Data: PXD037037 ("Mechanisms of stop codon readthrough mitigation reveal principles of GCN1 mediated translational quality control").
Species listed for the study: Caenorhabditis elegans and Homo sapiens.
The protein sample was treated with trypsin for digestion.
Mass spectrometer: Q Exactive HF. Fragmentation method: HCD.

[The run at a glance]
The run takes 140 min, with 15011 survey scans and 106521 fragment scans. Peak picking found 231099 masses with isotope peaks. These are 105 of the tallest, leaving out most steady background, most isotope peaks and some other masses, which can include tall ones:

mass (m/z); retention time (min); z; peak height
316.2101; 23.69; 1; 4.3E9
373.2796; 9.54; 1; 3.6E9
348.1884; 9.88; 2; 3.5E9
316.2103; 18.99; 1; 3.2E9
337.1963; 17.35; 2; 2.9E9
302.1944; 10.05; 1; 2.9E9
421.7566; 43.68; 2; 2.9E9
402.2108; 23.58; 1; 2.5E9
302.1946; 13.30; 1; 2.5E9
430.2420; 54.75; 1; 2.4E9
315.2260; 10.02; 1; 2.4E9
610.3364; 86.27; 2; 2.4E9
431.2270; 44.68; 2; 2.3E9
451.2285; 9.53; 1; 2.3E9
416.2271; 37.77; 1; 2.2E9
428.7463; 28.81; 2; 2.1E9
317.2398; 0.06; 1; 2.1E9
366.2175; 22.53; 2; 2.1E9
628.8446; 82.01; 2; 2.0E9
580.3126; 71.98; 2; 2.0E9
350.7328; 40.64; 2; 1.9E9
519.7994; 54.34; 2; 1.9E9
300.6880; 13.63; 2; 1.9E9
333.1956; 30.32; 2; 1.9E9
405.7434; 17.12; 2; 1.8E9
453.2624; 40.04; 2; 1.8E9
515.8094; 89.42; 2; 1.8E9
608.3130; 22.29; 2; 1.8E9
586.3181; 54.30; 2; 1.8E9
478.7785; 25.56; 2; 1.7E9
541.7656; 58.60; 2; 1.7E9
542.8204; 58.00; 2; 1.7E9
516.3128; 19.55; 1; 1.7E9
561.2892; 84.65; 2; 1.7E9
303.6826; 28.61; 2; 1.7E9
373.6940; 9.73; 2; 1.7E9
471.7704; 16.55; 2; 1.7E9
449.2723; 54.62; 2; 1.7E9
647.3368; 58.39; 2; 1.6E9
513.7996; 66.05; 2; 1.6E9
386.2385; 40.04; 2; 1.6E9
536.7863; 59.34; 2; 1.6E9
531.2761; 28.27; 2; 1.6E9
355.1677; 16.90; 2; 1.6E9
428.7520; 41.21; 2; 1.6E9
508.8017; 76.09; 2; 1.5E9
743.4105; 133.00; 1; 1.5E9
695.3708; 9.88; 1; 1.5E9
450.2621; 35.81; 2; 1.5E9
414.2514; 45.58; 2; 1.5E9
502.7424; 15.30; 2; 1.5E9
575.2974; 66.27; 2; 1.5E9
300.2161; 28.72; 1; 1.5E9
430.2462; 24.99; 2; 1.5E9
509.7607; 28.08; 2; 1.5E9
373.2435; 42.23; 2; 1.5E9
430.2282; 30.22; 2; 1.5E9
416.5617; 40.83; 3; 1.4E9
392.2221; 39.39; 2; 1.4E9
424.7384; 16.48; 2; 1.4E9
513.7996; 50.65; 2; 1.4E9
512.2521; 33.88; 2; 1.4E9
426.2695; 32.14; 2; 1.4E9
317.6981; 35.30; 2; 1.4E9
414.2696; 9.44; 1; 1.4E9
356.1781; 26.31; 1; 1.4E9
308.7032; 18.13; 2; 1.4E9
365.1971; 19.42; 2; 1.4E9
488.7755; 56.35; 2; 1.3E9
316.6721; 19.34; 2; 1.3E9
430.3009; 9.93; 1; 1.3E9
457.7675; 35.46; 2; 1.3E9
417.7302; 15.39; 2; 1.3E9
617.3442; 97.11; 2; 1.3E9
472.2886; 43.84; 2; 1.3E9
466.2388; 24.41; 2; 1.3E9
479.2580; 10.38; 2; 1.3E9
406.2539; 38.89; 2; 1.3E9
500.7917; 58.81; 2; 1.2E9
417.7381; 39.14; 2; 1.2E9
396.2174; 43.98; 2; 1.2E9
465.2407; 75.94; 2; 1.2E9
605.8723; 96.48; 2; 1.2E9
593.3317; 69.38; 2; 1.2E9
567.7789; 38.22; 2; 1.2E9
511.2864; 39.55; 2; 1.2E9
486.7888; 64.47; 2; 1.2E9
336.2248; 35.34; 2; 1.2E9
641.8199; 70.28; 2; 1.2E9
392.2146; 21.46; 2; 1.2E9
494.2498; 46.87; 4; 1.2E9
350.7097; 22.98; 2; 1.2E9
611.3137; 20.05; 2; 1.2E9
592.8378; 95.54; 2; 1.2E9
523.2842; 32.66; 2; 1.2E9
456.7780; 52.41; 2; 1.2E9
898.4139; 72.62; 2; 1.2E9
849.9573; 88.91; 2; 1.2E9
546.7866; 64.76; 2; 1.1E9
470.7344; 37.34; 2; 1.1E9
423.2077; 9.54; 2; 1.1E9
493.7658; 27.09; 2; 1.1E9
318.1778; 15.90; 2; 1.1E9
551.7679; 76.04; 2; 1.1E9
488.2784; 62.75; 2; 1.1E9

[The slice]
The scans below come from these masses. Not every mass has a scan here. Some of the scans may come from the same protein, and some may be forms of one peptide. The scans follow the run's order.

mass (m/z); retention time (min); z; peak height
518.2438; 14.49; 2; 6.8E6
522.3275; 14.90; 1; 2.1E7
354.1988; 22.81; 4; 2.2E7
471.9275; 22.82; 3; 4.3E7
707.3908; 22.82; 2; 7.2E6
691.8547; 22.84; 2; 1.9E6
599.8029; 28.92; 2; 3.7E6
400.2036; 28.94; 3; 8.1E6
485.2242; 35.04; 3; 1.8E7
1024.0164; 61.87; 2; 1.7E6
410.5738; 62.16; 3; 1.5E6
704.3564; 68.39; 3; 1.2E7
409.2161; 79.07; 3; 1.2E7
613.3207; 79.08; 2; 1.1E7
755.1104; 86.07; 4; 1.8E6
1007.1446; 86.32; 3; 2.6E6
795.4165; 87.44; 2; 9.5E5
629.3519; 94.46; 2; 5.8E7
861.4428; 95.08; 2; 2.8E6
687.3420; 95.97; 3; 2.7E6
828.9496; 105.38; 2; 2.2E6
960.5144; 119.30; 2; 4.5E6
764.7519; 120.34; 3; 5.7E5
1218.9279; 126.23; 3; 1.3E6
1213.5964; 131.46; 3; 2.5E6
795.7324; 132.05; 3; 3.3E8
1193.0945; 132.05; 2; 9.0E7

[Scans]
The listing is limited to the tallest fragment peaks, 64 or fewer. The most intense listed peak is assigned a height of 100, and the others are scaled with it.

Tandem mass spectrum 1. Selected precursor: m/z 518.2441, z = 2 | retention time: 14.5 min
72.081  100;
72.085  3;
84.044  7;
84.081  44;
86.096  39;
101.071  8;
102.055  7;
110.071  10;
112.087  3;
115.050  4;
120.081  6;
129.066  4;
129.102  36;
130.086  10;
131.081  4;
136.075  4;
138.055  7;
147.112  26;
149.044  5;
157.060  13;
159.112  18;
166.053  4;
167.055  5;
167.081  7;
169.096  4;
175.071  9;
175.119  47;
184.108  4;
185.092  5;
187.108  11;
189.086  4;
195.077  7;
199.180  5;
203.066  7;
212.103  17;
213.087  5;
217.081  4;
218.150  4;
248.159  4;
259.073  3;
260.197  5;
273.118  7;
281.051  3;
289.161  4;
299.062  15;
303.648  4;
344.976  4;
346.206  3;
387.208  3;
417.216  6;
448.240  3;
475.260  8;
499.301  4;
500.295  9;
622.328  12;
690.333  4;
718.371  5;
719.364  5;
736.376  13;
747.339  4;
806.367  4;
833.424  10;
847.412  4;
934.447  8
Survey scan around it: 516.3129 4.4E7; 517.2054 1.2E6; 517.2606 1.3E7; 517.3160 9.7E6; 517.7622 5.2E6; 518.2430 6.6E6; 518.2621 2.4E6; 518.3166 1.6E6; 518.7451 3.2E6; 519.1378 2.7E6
Best hit: SDPNFK[Carboxymethyl]NR
How sure: 0.75
Next best: none close
Source protein: Mitochondrial import receptor subunit TOM20 homolog (TOMM20, Q15388, Homo sapiens), if the peptide is right
Fragment assignments:
  112.09 imm R-NH3
  120.08 imm F
  175.07 a_2
  175.12 y_1
  203.07 b_2
  289.16 y_2
  417.22 y_6 2+
  475.26 y_3
  622.33 y_4
  736.38 y_5
  833.42 y_6

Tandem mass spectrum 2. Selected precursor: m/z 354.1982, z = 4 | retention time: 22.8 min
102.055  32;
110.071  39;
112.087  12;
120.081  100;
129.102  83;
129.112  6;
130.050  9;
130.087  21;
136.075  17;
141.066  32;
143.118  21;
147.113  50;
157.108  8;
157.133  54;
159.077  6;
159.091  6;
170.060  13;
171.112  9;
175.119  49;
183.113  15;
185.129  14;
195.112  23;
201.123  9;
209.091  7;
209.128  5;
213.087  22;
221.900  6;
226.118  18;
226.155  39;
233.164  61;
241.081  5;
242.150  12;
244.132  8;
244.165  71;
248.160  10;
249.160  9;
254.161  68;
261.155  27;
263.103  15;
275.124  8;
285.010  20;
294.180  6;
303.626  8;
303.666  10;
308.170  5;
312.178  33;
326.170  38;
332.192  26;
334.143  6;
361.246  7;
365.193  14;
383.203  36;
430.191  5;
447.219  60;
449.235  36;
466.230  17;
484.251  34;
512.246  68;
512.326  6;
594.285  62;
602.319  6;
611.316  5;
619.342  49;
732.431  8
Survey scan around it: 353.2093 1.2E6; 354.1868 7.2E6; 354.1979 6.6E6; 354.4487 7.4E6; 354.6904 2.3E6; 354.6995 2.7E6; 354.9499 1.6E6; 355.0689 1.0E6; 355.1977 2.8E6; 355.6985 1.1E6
Best hit: RPEEVALGLHHR
How sure: 0.99
Next best: none close
Source protein: Mitochondrial potassium channel (CCDC51, Q96ER9, Homo sapiens)
Fragment assignments:
  102.06 imm E
  110.07 imm H
  112.09 imm R-NH3
  129.11 a_1
  157.11 y_1-H2O
  175.12 y_1
  242.15 int ALG
  254.16 b_2
  308.17 int GLH
  312.18 y_2
  365.19 b_3-H2O
  383.20 b_3
  449.24 y_3
  484.25 a_4
  512.25 b_4
  594.29 b_5-NH3
  602.32 y_5-NH3
  611.32 b_5
  619.34 y_5
  732.43 y_6

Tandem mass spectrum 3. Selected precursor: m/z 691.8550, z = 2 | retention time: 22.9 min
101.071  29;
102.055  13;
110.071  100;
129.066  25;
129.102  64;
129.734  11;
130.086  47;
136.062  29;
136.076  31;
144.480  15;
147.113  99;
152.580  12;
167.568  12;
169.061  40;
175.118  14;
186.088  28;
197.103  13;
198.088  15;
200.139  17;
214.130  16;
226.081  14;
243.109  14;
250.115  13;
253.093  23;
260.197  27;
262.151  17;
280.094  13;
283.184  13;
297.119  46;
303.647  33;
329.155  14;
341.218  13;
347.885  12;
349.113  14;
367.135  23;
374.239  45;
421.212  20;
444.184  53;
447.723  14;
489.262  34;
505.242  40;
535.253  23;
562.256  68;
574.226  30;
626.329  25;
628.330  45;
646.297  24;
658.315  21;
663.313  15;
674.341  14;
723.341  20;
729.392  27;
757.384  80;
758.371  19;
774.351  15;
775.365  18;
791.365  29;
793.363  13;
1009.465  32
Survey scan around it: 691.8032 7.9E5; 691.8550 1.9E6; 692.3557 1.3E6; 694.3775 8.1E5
Best hit: GRDDITVHDNIK
How sure: 0.99
Next best: none close
Source protein: Glycoprotein endo-alpha-1,2-mannosidase-like protein (MANEAL, Q5VSG8, Homo sapiens)
Fragment assignments:
  110.07 imm H
  129.10 y_1-H2O
  130.09 y_1-NH3
  147.11 y_1
  197.10 b_2-NH3
  214.13 b_2
  253.09 int HD
  260.20 y_2
  329.16 b_3
  367.14 int HDN
  374.24 y_3
  444.18 b_4
  447.72 b_8 2+
  489.26 y_4
  505.24 b_9 2+
  562.26 b_10 2+
  626.33 y_5
  658.32 b_6
  729.39 a_7
  757.38 b_7
  1009.47 b_9

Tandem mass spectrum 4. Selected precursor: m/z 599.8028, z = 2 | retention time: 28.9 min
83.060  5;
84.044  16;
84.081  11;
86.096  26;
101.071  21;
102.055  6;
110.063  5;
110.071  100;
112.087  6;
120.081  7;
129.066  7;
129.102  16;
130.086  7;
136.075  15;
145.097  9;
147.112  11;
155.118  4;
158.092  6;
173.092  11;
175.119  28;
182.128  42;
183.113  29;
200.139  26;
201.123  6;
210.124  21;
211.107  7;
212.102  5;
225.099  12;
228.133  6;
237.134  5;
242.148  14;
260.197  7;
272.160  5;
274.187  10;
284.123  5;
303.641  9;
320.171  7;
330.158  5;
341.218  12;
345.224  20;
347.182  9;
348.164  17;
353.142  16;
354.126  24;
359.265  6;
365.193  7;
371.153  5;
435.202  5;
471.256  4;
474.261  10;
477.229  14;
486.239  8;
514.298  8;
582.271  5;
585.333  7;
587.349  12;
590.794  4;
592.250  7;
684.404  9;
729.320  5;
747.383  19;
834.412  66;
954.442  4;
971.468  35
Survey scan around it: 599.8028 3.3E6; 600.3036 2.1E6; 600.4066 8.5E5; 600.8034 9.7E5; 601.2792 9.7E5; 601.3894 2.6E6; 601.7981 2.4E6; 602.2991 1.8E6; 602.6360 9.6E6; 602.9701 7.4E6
Best hit: QVHSC[Carbamidomethyl]LEGLR
How sure: 0.99
Next best: none close
Source protein: Mitochondrial potassium channel (CCDC51, Q96ER9, Homo sapiens)
Fragment assignments:
  84.04 imm E-H2O
  86.10 imm L/I
  101.07 a_1
  102.06 imm E
  110.07 imm H
  112.09 imm R-NH3
  158.09 y_1-NH3
  175.12 y_1
  200.14 a_2
  210.12 b_2-H2O
  211.11 b_2-NH3
  225.10 int HS
  228.13 b_2
  237.13 int VH
  345.22 y_3
  347.18 b_3-H2O
  348.16 b_3-NH3
  365.19 b_3
  435.20 b_4-NH3
  474.26 y_4
  477.23 y_8-H2O 2+
  486.24 y_8 2+
  587.35 y_5
  590.79 p-H2O 2+
  747.38 y_6
  834.41 y_7
  954.44 y_8-NH3
  971.47 y_8

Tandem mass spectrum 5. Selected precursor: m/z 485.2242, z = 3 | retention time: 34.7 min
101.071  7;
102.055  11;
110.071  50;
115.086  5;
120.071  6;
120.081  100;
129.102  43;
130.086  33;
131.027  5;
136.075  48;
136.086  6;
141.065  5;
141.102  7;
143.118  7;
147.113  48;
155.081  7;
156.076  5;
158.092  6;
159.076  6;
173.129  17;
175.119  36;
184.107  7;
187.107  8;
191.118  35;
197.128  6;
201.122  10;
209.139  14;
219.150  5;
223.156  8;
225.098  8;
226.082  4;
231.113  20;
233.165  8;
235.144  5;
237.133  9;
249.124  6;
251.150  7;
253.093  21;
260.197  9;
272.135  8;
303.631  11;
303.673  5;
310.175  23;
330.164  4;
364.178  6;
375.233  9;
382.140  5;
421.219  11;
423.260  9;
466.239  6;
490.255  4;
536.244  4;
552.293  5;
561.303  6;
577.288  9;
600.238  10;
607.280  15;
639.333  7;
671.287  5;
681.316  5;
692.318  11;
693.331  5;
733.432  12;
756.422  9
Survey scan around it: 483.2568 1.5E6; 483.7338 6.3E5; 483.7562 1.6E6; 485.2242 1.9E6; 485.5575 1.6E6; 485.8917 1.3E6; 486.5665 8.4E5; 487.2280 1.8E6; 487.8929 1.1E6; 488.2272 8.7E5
Best hit: AFDHENTSELYK
How sure: 0.99
Next best: none close
Source protein: Abnormal spindle-like microcephaly-associated protein (ASPM, Q8IZT6, Homo sapiens)
Fragment assignments:
  102.06 imm E
  110.07 imm H
  120.08 imm F
  129.10 y_1-H2O
  130.09 y_1-NH3
  136.08 imm Y
  147.11 y_1
  191.12 a_2
  225.10 int DH-CO
  253.09 int DH
  310.18 y_2
  330.16 int SEL
  423.26 y_3
  600.24 b_5
  639.33 y_5

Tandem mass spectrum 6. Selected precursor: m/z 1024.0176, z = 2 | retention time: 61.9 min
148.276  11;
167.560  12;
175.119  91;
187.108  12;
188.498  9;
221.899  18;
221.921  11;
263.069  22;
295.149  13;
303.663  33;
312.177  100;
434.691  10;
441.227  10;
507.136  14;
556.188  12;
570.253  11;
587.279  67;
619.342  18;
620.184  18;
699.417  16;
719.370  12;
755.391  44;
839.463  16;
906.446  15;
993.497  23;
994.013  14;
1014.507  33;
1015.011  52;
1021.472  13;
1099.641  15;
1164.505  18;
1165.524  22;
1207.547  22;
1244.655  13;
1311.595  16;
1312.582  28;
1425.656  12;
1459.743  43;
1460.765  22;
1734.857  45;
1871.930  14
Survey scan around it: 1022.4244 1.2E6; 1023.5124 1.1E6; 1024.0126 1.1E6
Best hit: VSREDSQYLELATLEHR at M+1
How sure: 0.90
Next best: none close
Source protein: Mitochondrial potassium channel (CCDC51, Q96ER9, Homo sapiens)
Fragment assignments:
  175.12 y_1
  187.11 b_2
  295.15 y_2-NH3
  312.18 y_2
  441.23 y_3
  570.25 b_5-NH3
  587.28 b_5
  839.46 y_7
  1014.51 p-H2O 2+
  1015.01 p-NH3 2+
  1207.55 b_10
  1244.66 y_10
  1459.74 y_12
  1734.86 b_15
  1871.93 b_16

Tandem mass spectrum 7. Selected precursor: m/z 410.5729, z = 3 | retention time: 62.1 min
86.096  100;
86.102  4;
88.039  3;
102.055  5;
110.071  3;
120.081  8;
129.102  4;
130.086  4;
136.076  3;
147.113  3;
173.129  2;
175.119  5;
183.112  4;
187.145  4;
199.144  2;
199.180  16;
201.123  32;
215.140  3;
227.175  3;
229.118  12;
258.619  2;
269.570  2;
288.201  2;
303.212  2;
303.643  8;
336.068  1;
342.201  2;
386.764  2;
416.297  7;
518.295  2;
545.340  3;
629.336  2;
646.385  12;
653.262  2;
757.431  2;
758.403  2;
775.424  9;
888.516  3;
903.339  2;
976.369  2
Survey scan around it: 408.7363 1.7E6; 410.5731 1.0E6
Best hit: ILDLETELRK
How sure: 0.99
Next best: none close
Source protein: Protein BCAP (ODF2L, Q9ULJ1, Homo sapiens)
Fragment assignments:
  86.10 imm L/I
  88.04 imm D
  102.06 imm E
  129.10 y_1-H2O
  130.09 y_1-NH3
  147.11 y_1
  199.18 a_2
  201.12 int LD-CO
  227.18 b_2
  229.12 int LD
  303.21 y_2
  342.20 b_3
  416.30 y_3
  545.34 y_4
  646.39 y_5
  757.43 y_6-H2O
  758.40 y_6-NH3
  775.42 y_6
  888.52 y_7

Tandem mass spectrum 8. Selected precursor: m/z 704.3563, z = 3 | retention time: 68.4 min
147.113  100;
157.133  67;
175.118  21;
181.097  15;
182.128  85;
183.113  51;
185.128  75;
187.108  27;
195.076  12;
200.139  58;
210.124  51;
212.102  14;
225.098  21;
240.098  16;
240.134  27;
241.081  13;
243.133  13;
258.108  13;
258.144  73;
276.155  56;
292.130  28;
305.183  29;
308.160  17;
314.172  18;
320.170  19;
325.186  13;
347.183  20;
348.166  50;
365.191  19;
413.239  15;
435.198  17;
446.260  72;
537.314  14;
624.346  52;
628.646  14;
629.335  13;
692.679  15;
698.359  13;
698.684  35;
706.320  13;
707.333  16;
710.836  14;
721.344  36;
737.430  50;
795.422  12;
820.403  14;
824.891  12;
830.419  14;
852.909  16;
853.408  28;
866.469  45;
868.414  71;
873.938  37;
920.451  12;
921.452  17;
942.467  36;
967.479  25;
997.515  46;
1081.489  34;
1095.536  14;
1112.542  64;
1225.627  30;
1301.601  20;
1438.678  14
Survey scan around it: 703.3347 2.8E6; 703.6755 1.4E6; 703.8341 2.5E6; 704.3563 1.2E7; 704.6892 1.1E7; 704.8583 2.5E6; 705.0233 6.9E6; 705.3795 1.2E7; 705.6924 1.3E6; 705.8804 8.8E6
Best hit: QVHSC[Carbamidomethyl]LEGLREQLDGLEK
How sure: 0.90
Next best: none close
Source protein: Mitochondrial potassium channel (CCDC51, Q96ER9, Homo sapiens)
Fragment assignments:
  147.11 y_1
  200.14 a_2
  210.12 b_2-H2O
  258.14 y_2-H2O
  276.16 y_2
  347.18 b_3-H2O
  348.17 b_3-NH3
  365.19 b_3
  413.24 int LEGL
  435.20 b_4-NH3
  446.26 y_4
  628.65 y_16 3+
  629.34 y_11 2+
  698.36 p-H2O 3+
  698.68 p-NH3 3+
  707.33 b_6-H2O
  710.84 b_12-NH3 2+
  824.89 b_14-NH3 2+
  830.42 y_14 2+
  852.91 b_15-H2O 2+
  853.41 b_15-NH3 2+
  873.94 y_15 2+
  942.47 y_16 2+
Probably mixed in: ALEQVFGSVESSR (2+, m/z 704.86): y_1 175.12, b_2 185.13, b_3 314.17, y_7 721.34, y_8 868.41, y_9 967.48, y_10 1095.54

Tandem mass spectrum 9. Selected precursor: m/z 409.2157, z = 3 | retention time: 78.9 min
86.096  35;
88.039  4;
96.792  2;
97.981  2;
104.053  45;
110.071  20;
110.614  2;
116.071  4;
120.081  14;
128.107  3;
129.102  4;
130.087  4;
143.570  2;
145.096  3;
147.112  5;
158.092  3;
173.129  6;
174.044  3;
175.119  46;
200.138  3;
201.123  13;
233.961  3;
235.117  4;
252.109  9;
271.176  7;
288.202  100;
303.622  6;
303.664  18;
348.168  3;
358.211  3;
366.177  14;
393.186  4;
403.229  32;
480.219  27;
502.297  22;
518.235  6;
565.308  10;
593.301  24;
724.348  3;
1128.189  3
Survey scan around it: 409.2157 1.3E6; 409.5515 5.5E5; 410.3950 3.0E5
Best hit: DLHNLMVDLR
How sure: 0.99
Next best: none close
Source protein: Mitochondrial potassium channel (CCDC51, Q96ER9, Homo sapiens)
Fragment assignments:
  86.10 imm L/I
  88.04 a_1
  104.05 imm M
  110.07 imm H
  158.09 y_1-NH3
  175.12 y_1
  201.12 a_2
  252.11 int HN
  271.18 y_2-NH3
  288.20 y_2
  348.17 b_3-H2O
  366.18 b_3
  403.23 y_3
  480.22 b_4
  502.30 y_4
  565.31 a_5
  593.30 b_5
  724.35 b_6

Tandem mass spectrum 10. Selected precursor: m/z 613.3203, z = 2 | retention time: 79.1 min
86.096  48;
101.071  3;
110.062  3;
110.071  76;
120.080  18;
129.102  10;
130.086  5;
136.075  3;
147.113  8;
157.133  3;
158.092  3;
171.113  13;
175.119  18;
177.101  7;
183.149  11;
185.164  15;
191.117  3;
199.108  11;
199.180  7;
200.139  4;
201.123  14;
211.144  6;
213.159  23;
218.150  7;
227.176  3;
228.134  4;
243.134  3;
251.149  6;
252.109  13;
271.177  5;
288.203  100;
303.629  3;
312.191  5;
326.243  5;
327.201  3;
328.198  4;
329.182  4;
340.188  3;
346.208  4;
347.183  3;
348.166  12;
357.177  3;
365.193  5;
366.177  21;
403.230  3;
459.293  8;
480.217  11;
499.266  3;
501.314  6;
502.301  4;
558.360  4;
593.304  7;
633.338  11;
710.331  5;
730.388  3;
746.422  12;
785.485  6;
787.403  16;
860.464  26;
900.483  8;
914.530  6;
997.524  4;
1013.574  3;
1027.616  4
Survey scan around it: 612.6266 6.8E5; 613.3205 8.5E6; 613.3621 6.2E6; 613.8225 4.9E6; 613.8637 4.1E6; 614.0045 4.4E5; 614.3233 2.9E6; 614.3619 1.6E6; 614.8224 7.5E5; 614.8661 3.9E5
Same neutral mass as scan 9, in a different charge state and at about the same time. Recurring here: scan 9's b_3, b_4, b_5, y_1, y_2, y_3 and y_4.
Best hit: DLHNLMVDLR
How sure: 0.99
Next best: none close
Source protein: Mitochondrial potassium channel (CCDC51, Q96ER9, Homo sapiens)
Fragment assignments:
  86.10 imm L/I
  110.07 imm H
  158.09 y_1-NH3
  175.12 y_1
  200.14 int NL-CO
  201.12 a_2
  228.13 int NL
  251.15 int LH
  252.11 int HN
  271.18 y_2-NH3
  288.20 y_2
  348.17 b_3-H2O
  365.19 int LHN
  366.18 b_3
  403.23 y_3
  480.22 b_4
  499.27 y_8 2+
  502.30 y_4
  593.30 b_5
  633.34 y_5
  746.42 y_6
  860.46 y_7
  997.52 y_8
Probably mixed in: TPLENLVLQAK (2+, m/z 613.36): y_1 147.11, b_2 199.11, y_2 218.15, b_3 312.19, y_3 346.21, y_4 459.29, y_5 558.36, y_7 785.49, y_8 914.53, y_9 1027.62

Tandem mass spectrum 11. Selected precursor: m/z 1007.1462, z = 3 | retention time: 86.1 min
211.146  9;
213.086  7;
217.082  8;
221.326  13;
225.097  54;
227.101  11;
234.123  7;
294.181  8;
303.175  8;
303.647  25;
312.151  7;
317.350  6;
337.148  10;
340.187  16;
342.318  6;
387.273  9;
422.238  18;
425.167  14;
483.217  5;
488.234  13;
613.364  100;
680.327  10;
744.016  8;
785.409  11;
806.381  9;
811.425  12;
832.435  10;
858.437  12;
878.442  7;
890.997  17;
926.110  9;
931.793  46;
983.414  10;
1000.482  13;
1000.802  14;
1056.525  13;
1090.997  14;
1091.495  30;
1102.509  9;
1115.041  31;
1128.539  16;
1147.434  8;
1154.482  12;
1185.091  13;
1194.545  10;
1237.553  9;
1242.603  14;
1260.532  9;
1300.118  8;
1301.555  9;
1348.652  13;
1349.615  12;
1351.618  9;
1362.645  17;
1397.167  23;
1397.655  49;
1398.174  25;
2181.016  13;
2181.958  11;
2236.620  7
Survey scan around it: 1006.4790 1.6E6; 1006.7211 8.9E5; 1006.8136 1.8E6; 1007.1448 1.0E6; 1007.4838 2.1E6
Best hit: HSPPDDLGSSFYPELGPYSSRDPEVLR at M+2
How sure: 0.90
Next best: none close
Source protein: Glycoprotein endo-alpha-1,2-mannosidase-like protein (MANEAL, Q5VSG8, Homo sapiens)
Fragment assignments:
  225.10 b_2
  340.19 int PEL
  387.27 y_3
  425.17 int PPDD
  613.36 y_5
  1000.48 p-H2O 3+
  1000.80 p-NH3 3+
  1056.53 y_18 2+
  1128.54 y_20 2+
  1185.09 y_21 2+
  1242.60 y_22 2+
  1300.12 y_23 2+
  1348.65 y_24 2+
  1397.17 y_25 2+

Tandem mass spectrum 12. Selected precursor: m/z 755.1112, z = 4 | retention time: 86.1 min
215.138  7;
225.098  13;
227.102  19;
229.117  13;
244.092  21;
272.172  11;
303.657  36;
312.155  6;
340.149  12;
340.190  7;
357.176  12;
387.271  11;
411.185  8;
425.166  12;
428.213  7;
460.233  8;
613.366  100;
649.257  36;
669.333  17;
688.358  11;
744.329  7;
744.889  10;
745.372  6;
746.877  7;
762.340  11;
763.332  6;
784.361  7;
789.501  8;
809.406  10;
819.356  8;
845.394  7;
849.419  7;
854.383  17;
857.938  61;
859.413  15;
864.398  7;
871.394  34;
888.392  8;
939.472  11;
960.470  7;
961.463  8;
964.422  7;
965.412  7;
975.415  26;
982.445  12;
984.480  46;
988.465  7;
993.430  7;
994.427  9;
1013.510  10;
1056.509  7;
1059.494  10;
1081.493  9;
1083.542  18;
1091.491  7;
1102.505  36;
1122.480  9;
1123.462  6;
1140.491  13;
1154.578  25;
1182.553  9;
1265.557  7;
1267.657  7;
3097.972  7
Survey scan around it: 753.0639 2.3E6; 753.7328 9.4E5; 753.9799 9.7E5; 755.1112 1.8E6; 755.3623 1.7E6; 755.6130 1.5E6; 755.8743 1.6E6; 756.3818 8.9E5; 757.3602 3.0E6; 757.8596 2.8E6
Best hit: HSPPDDLGSSFYPELGPYSSRDPEVLR
How sure: 0.99
Next best: none close
Source protein: Glycoprotein endo-alpha-1,2-mannosidase-like protein (MANEAL, Q5VSG8, Homo sapiens)
Fragment assignments:
  225.10 b_2
  387.27 y_3
  425.17 int PPDD
  613.37 y_5
  649.26 b_6
  688.36 y_12 2+
  744.33 b_7-H2O
  744.89 y_13 2+
  762.34 b_7
  809.41 y_14 2+
  819.36 b_8
  849.42 y_15-NH3 2+
  857.94 y_15 2+
  888.39 b_9-H2O
  939.47 y_16 2+
  975.42 b_10-H2O
  993.43 b_10
  1056.51 y_18 2+
  1122.48 b_11-H2O
  1140.49 b_11

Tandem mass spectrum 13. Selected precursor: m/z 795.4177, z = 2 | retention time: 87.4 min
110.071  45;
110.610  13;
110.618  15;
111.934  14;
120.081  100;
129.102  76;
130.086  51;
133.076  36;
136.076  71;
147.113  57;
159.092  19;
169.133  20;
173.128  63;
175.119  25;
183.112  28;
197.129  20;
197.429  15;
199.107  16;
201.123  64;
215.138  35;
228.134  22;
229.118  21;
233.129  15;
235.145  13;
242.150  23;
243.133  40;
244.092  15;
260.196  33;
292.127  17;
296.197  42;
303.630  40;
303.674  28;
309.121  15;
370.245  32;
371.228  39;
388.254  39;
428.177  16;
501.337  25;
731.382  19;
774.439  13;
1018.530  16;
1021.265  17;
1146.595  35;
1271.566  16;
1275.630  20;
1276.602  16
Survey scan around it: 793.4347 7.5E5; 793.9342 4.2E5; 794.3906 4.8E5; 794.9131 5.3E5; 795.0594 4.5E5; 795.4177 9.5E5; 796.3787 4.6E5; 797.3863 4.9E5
Best hit: LSLEEENC[Carbamidomethyl]LIQLK at M+1
How sure: 0.99
Next best: none close
Source protein: Protein BCAP (ODF2L, Q9ULJ1, Homo sapiens)
Fragment assignments:
  129.10 y_1-H2O
  130.09 y_1-NH3
  147.11 y_1
  173.13 a_2
  183.11 b_2-H2O
  201.12 b_2
  260.20 y_2
  296.20 b_3-H2O
  370.25 y_3-H2O
  371.23 y_3-NH3
  388.25 y_3
  501.34 y_4
  774.44 y_6
  1146.60 y_9
  1275.63 y_10

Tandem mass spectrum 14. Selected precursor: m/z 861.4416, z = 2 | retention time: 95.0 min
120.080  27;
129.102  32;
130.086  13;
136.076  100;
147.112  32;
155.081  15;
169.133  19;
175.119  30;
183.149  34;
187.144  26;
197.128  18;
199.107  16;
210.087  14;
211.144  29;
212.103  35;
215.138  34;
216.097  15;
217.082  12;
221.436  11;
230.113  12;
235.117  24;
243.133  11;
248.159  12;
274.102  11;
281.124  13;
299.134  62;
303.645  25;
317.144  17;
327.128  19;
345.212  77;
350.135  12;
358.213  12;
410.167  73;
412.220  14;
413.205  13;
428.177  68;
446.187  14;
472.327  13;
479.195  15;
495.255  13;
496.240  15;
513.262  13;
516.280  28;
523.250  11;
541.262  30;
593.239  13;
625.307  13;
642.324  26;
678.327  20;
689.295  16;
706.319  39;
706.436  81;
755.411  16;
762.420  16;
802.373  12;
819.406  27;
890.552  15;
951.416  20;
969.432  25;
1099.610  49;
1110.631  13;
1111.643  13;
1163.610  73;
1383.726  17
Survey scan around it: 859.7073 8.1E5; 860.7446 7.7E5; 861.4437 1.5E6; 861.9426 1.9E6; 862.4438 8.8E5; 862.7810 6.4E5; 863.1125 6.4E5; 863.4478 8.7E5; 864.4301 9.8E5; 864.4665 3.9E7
Best hit: ESGATIPSFM[Oxidation]NIIPTK
How sure: 0.90
Next best: none close
Source protein: V-type proton ATPase 116 kDa subunit a 2 (ATP6V0A2, Q9Y487, Homo sapiens)
Fragment assignments:
  120.08 imm F
  129.10 y_1-H2O
  130.09 y_1-NH3
  147.11 y_1
  212.10 int GAT-H2O
  216.10 int SGA
  217.08 b_2
  230.11 int GAT
  248.16 y_2
  274.10 b_3
  317.14 int SGAT
  327.13 b_4-H2O
  345.21 y_3
  428.18 b_5-H2O
  446.19 b_5
  479.20 int PSFM[Oxidation]
  541.26 b_6-H2O
  593.24 int PSFM[Oxidation]N
  706.32 int PSFM[Oxidation]NI
  1099.61 y_10-CH4SO
  1163.61 y_10

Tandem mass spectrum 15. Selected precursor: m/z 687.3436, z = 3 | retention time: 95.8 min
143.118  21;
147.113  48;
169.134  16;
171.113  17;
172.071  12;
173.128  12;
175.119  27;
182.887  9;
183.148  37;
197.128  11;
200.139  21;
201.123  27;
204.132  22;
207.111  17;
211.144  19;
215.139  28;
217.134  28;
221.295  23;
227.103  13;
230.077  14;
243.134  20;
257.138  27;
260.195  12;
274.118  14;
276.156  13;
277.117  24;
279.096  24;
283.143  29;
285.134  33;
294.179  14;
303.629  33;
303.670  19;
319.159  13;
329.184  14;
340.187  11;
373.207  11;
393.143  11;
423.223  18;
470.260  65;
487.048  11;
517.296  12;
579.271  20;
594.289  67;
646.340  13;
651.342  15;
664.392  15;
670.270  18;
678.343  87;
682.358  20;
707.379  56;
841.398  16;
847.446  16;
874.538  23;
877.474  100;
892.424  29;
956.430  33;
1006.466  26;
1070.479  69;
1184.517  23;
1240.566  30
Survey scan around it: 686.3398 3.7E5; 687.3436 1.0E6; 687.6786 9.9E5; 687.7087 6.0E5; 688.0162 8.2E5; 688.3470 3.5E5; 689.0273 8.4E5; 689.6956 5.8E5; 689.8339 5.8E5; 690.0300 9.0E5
Best hit: RAM[Oxidation]FGVYDNIGILGNFEK
How sure: 0.99
Next best: none close
Source protein: Large ribosomal subunit protein mL51 (MRPL51, Q4U2R6, Homo sapiens)
Fragment assignments:
  147.11 y_1
  276.16 y_2
  393.14 int YDN
  423.22 y_3
  579.27 b_5
  594.29 y_5
  678.34 b_6
  707.38 y_6
  841.40 b_7
  877.47 y_8
  956.43 b_8
  1070.48 b_9
  1240.57 b_11

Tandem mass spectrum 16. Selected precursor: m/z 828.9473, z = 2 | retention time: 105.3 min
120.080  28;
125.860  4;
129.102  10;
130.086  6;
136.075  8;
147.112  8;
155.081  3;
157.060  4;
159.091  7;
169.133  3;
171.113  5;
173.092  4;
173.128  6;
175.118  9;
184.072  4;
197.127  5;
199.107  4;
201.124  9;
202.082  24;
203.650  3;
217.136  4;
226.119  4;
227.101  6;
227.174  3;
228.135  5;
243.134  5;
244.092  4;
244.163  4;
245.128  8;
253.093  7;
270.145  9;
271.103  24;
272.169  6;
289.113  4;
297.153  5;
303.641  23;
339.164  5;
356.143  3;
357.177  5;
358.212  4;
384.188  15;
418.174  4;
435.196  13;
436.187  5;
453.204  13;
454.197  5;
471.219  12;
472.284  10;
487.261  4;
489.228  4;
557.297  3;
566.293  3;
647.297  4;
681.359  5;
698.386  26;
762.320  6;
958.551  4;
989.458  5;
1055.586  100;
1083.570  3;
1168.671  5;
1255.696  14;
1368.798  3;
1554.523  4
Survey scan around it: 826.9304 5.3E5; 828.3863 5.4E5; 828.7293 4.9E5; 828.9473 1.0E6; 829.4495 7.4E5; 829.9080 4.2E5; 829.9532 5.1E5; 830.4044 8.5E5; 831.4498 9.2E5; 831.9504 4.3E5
Best hit: NSSISIPFIPETPVR
How sure: 0.99
Next best: none close
Source protein: Abnormal spindle-like microcephaly-associated protein (ASPM, Q8IZT6, Homo sapiens)
Fragment assignments:
  120.08 imm F
  169.13 int PV-CO
  171.11 int TP-CO
  173.13 int SI-CO
  175.12 y_1
  184.07 b_2-H2O
  197.13 int PV
  199.11 int TP
  201.12 int SI
  202.08 b_2
  227.10 int PE
  245.13 int PF
  271.10 b_3-H2O
  289.11 b_3
  358.21 int IPF
  384.19 b_4-H2O
  471.22 b_5-H2O
  472.28 y_4
  489.23 b_5
  681.36 b_7-H2O
  698.39 y_6
  1055.59 y_9
  1168.67 y_10
  1255.70 y_11
  1368.80 y_12

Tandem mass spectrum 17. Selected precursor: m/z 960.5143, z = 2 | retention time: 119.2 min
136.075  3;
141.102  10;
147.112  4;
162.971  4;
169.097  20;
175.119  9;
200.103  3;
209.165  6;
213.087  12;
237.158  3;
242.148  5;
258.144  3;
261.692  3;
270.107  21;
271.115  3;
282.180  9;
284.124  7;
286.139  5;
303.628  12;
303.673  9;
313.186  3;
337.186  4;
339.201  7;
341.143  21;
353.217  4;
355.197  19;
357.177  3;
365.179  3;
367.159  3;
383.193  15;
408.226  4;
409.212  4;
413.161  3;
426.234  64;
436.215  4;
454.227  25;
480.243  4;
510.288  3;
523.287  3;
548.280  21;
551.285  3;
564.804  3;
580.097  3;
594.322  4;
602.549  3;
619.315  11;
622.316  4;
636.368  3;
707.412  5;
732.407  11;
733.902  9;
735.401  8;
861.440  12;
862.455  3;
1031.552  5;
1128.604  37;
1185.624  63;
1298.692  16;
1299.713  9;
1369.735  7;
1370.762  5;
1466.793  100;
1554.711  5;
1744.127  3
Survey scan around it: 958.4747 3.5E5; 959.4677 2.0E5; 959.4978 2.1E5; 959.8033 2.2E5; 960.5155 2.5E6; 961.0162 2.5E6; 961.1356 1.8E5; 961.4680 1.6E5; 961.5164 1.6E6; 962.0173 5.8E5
Best hit: APDGLPALGPGLELAPFER
How sure: 0.99
Next best: none close
Source protein: Glycoprotein endo-alpha-1,2-mannosidase-like protein (MANEAL, Q5VSG8, Homo sapiens)
Fragment assignments:
  141.10 a_2
  169.10 b_2
  175.12 y_1
  213.09 int PD
  242.15 int ALG
  270.11 int PDG
  282.18 int LPA
  284.12 b_3
  286.14 int DGL
  339.20 int GLPA
  341.14 b_4
  383.19 int PDGL
  426.23 a_5
  436.22 b_5-H2O
  454.23 b_5
  480.24 int PDGLP
  510.29 int PGLEL
  523.29 a_6
  548.28 y_4
  551.29 b_6
  564.80 y_10 2+
  594.32 a_7
  619.32 y_5
  622.32 b_7
  732.41 y_6
  733.90 y_14 2+
  735.40 b_8
  861.44 y_7
  1031.55 y_9
  1128.60 y_10
  1185.62 y_11
  1298.69 y_12
  1369.74 y_13
  1466.79 y_14

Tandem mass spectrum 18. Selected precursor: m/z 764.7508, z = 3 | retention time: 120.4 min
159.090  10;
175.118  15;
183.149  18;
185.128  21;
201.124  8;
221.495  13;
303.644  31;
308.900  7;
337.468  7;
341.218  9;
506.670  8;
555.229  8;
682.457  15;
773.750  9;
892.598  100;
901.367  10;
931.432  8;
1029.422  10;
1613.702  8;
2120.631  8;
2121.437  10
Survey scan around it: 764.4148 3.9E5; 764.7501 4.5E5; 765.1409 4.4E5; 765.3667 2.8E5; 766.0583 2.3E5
Best hit: QVGPEM[Oxidation]GGEQLGTVPLPILLAR at M+1
How sure: 0.60
Next best: none close
Source protein: Mitoguardin 2 (MIGA2, Q7L4E1, Homo sapiens), if the peptide is right
Fragment assignments:
  175.12 y_1
  185.13 int LA
  201.12 int TV
  682.46 y_6
  892.60 y_8
  901.37 b_9
  1029.42 b_10

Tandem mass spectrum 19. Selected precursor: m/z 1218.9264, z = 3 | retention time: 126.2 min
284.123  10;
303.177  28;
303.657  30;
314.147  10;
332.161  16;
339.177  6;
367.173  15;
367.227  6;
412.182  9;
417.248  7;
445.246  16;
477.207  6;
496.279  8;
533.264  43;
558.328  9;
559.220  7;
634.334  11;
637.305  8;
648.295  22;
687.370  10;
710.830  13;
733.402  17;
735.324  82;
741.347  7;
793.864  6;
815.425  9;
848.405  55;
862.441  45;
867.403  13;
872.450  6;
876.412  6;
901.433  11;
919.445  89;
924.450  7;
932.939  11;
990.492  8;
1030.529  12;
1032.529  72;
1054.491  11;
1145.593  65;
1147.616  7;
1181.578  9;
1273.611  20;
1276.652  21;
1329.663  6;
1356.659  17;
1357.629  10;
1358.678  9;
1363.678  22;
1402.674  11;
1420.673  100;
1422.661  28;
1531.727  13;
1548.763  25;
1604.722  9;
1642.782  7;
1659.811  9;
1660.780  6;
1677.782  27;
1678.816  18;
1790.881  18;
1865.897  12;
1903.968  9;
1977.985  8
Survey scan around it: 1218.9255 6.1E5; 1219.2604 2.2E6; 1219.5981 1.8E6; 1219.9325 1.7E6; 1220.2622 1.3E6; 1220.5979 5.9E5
Best hit: SAAHPGLVEPADGAM[Oxidation]PSFLLEQGSMILALSDTEQR
How sure: 0.99
Next best: none close
Source protein: Mitochondrial potassium channel (CCDC51, Q96ER9, Homo sapiens)
Fragment assignments:
  284.12 int PAD
  303.18 y_2
  314.15 int PSF-H2O
  332.16 int PSF
  339.18 a_4
  367.17 b_4
  412.18 int PADGA
  445.25 int PSFL
  533.26 y_4
  558.33 int PSFLL
  559.22 int PADGAM[Oxidation]
  634.33 b_7
  637.31 b_14 2+
  648.30 y_5
  687.37 int PSFLLE
  710.83 b_15 2+
  733.40 b_8
  735.32 y_6
  793.86 b_17-H2O 2+
  848.41 y_7
  862.44 b_9
  867.40 b_18-H2O 2+
  876.41 b_18 2+
  901.43 y_8-H2O
  919.45 y_8
  932.94 b_19 2+
  1030.53 b_11
  1032.53 y_9
  1181.58 b_24-NH3 2+
  1273.61 b_14
  1276.65 y_11
  1356.66 b_15-CH4SO
  1363.68 y_12
  1402.67 y_13-H2O
  1420.67 b_15
  1531.73 y_14-NH3
  1548.76 y_14
  1604.72 b_17
  1659.81 y_15-H2O
  1660.78 y_15-NH3
  1677.78 y_15
  1790.88 y_16
  1903.97 y_17
  1977.99 b_20

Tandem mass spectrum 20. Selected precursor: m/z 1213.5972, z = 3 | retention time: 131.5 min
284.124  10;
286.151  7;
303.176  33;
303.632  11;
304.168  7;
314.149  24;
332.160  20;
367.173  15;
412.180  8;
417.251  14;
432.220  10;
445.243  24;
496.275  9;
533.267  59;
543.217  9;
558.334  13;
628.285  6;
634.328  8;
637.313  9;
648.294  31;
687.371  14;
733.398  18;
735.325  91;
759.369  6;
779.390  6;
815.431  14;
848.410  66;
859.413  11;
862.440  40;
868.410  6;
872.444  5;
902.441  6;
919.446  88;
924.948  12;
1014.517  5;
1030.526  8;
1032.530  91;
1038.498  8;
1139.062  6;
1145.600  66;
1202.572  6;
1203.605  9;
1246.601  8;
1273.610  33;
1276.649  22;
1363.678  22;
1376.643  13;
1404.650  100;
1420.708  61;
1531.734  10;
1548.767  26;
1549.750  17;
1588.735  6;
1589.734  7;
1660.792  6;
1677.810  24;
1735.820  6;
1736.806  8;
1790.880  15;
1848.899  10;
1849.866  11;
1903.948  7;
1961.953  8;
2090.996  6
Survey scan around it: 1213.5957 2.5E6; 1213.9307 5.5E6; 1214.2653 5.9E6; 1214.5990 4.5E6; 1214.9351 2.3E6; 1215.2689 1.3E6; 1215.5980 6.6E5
Compared with scan 19, the neutral mass is about 15.99 Da lighter. The peaks in common include that scan's y_8, y_9, y_11, y_12, y_14, y_15, y_16 and y_17. Shifted by that mass, divided by the ion's charge: scan 19's b_17 to 1588.74, b_18 2+ to 868.41, b_19 2+ to 924.95.
Best hit: SAAHPGLVEPADGAMPSFLLEQGSMILALSDTEQR
How sure: 0.99
Next best: none close
Source protein: Mitochondrial potassium channel (CCDC51, Q96ER9, Homo sapiens)
Fragment assignments:
  284.12 int PAD
  286.15 y_2-NH3
  303.18 y_2
  314.15 int PSF-H2O
  332.16 int PSF
  367.17 b_4
  412.18 int PADGA
  432.22 y_3
  445.24 int PSFL
  496.28 int PGLVE
  533.27 y_4
  634.33 b_7
  637.31 b_14 2+
  648.29 y_5
  687.37 int PSFLLE
  733.40 b_8
  735.33 y_6
  848.41 y_7
  859.41 b_18-H2O 2+
  862.44 b_9
  868.41 b_18 2+
  919.45 y_8
  924.95 b_19 2+
  1014.52 y_9-H2O
  1030.53 b_11
  1032.53 y_9
  1145.60 y_10
  1202.57 b_13
  1273.61 b_14
  1276.65 y_11
  1363.68 y_12
  1404.65 b_15
  1420.71 y_13
  1531.73 y_14-NH3
  1548.77 y_14
  1588.74 b_17
  1589.73 b_17 M+1
  1660.79 y_15-NH3
  1677.81 y_15
  1735.82 b_18
  1790.88 y_16
  1848.90 b_19
  1903.95 y_17
  1961.95 b_20
  2091.00 b_21

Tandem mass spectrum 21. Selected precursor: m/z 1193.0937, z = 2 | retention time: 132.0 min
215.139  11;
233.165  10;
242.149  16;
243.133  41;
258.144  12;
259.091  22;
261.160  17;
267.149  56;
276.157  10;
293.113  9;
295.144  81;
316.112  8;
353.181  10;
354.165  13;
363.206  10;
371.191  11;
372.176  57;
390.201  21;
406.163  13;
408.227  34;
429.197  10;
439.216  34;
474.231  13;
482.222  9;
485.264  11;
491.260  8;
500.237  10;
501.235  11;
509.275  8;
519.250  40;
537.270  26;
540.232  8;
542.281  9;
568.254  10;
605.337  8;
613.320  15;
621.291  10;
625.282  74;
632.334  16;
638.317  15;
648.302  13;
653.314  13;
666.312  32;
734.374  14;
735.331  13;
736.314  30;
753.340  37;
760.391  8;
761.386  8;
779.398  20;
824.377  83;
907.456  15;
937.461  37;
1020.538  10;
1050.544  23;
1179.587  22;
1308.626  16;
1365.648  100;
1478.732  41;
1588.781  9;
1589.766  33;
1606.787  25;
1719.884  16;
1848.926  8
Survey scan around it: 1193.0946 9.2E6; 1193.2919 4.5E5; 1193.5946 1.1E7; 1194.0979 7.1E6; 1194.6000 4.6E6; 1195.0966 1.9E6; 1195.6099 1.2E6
Best hit: FFLEEIQLGEELLAQGEYEK
How sure: 0.99
Next best: none close
Source protein: Mitochondrial import receptor subunit TOM20 homolog (TOMM20, Q15388, Homo sapiens)
Fragment assignments:
  215.14 int LE-CO
  233.17 int FL-CO
  242.15 int IQ
  243.13 int LE
  258.14 y_2-H2O
  259.09 int EE
  261.16 int FL
  267.15 a_2
  276.16 y_2
  293.11 int EY
  295.14 b_2
  316.11 int GEE
  353.18 int EIQ-H2O
  354.17 int LEE-H2O
  371.19 int EIQ
  372.18 int LEE
  390.20 int FLE
  408.23 b_3
  429.20 int LGEE
  439.22 y_3
  485.26 int LEEI
  500.24 int EEIQ
  509.28 a_4
  537.27 b_4
  568.25 y_4
  625.28 y_5
  638.32 a_5
  648.30 b_5-H2O
  666.31 b_5
  735.33 y_6-H2O
  736.31 y_6-NH3
  753.34 y_6
  761.39 b_6-H2O
  779.40 b_6
  824.38 y_7
  907.46 b_7
  937.46 y_8
  1020.54 b_8
  1050.54 y_9
  1179.59 y_10
  1308.63 y_11
  1365.65 y_12
  1478.73 y_13
  1588.78 y_14-H2O
  1589.77 y_14-NH3
  1606.79 y_14
  1719.88 y_15
  1848.93 y_16

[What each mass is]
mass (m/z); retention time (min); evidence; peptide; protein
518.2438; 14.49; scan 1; SDPNFK[Carboxymethyl]NR (uncertain); TOMM20, if the peptide is right
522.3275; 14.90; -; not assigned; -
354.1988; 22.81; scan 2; RPEEVALGLHHR; CCDC51
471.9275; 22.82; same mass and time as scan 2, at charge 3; RPEEVALGLHHR; CCDC51
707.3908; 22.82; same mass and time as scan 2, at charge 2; RPEEVALGLHHR; CCDC51
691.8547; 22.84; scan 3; GRDDITVHDNIK; MANEAL
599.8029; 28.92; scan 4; QVHSC[Carbamidomethyl]LEGLR; CCDC51
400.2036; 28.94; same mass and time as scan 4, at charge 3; QVHSC[Carbamidomethyl]LEGLR; CCDC51
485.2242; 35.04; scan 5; AFDHENTSELYK; ASPM
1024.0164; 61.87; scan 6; VSREDSQYLELATLEHR at M+1; CCDC51
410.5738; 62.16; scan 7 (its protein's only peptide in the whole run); ILDLETELRK; ODF2L (rests on one peptide)
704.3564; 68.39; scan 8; QVHSC[Carbamidomethyl]LEGLREQLDGLEK; CCDC51
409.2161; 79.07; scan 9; DLHNLMVDLR; CCDC51
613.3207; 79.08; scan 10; DLHNLMVDLR; CCDC51
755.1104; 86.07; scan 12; HSPPDDLGSSFYPELGPYSSRDPEVLR; MANEAL
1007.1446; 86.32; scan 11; HSPPDDLGSSFYPELGPYSSRDPEVLR at M+2; MANEAL
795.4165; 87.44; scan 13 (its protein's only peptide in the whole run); LSLEEENC[Carbamidomethyl]LIQLK at M+1; ODF2L (rests on one peptide)
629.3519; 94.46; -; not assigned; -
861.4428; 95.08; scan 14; ESGATIPSFM[Oxidation]NIIPTK; ATP6V0A2
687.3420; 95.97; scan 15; RAM[Oxidation]FGVYDNIGILGNFEK; MRPL51
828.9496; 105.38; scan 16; NSSISIPFIPETPVR; ASPM
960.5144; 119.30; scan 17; APDGLPALGPGLELAPFER; MANEAL
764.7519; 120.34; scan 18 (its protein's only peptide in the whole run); QVGPEM[Oxidation]GGEQLGTVPLPILLAR at M+1 (uncertain); MIGA2, if the peptide is right (rests on one peptide)
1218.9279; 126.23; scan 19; SAAHPGLVEPADGAM[Oxidation]PSFLLEQGSMILALSDTEQR; CCDC51
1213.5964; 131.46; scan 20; SAAHPGLVEPADGAMPSFLLEQGSMILALSDTEQR; CCDC51
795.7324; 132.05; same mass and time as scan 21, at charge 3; FFLEEIQLGEELLAQGEYEK; TOMM20
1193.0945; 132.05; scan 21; FFLEEIQLGEELLAQGEYEK; TOMM20

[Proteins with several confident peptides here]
- Scans 2, 4, 6, 8, 9, 10, 19 and 20: 6 peptides of Mitochondrial potassium channel (CCDC51, Q96ER9, Homo sapiens). These scans cover residues 48-59, 140-156, 261-270, 312-329 and 343-377 of its 411 residues.
- Scans 3, 11, 12 and 17: 3 peptides of Glycoprotein endo-alpha-1,2-mannosidase-like protein (MANEAL, Q5VSG8, Homo sapiens). These scans cover residues 31-49, 146-172 and 230-241 of its 457 residues.
- Scans 5 and 16: 2 peptides of Abnormal spindle-like microcephaly-associated protein (ASPM, Q8IZT6, Homo sapiens). These scans cover residues 1196-1207 and 3424-3438 of its 3477 residues.
- Scans 7 and 13: 2 peptides of Protein BCAP (ODF2L, Q9ULJ1, Homo sapiens). These scans cover residues 517-529 and 608-617 of its 636 residues.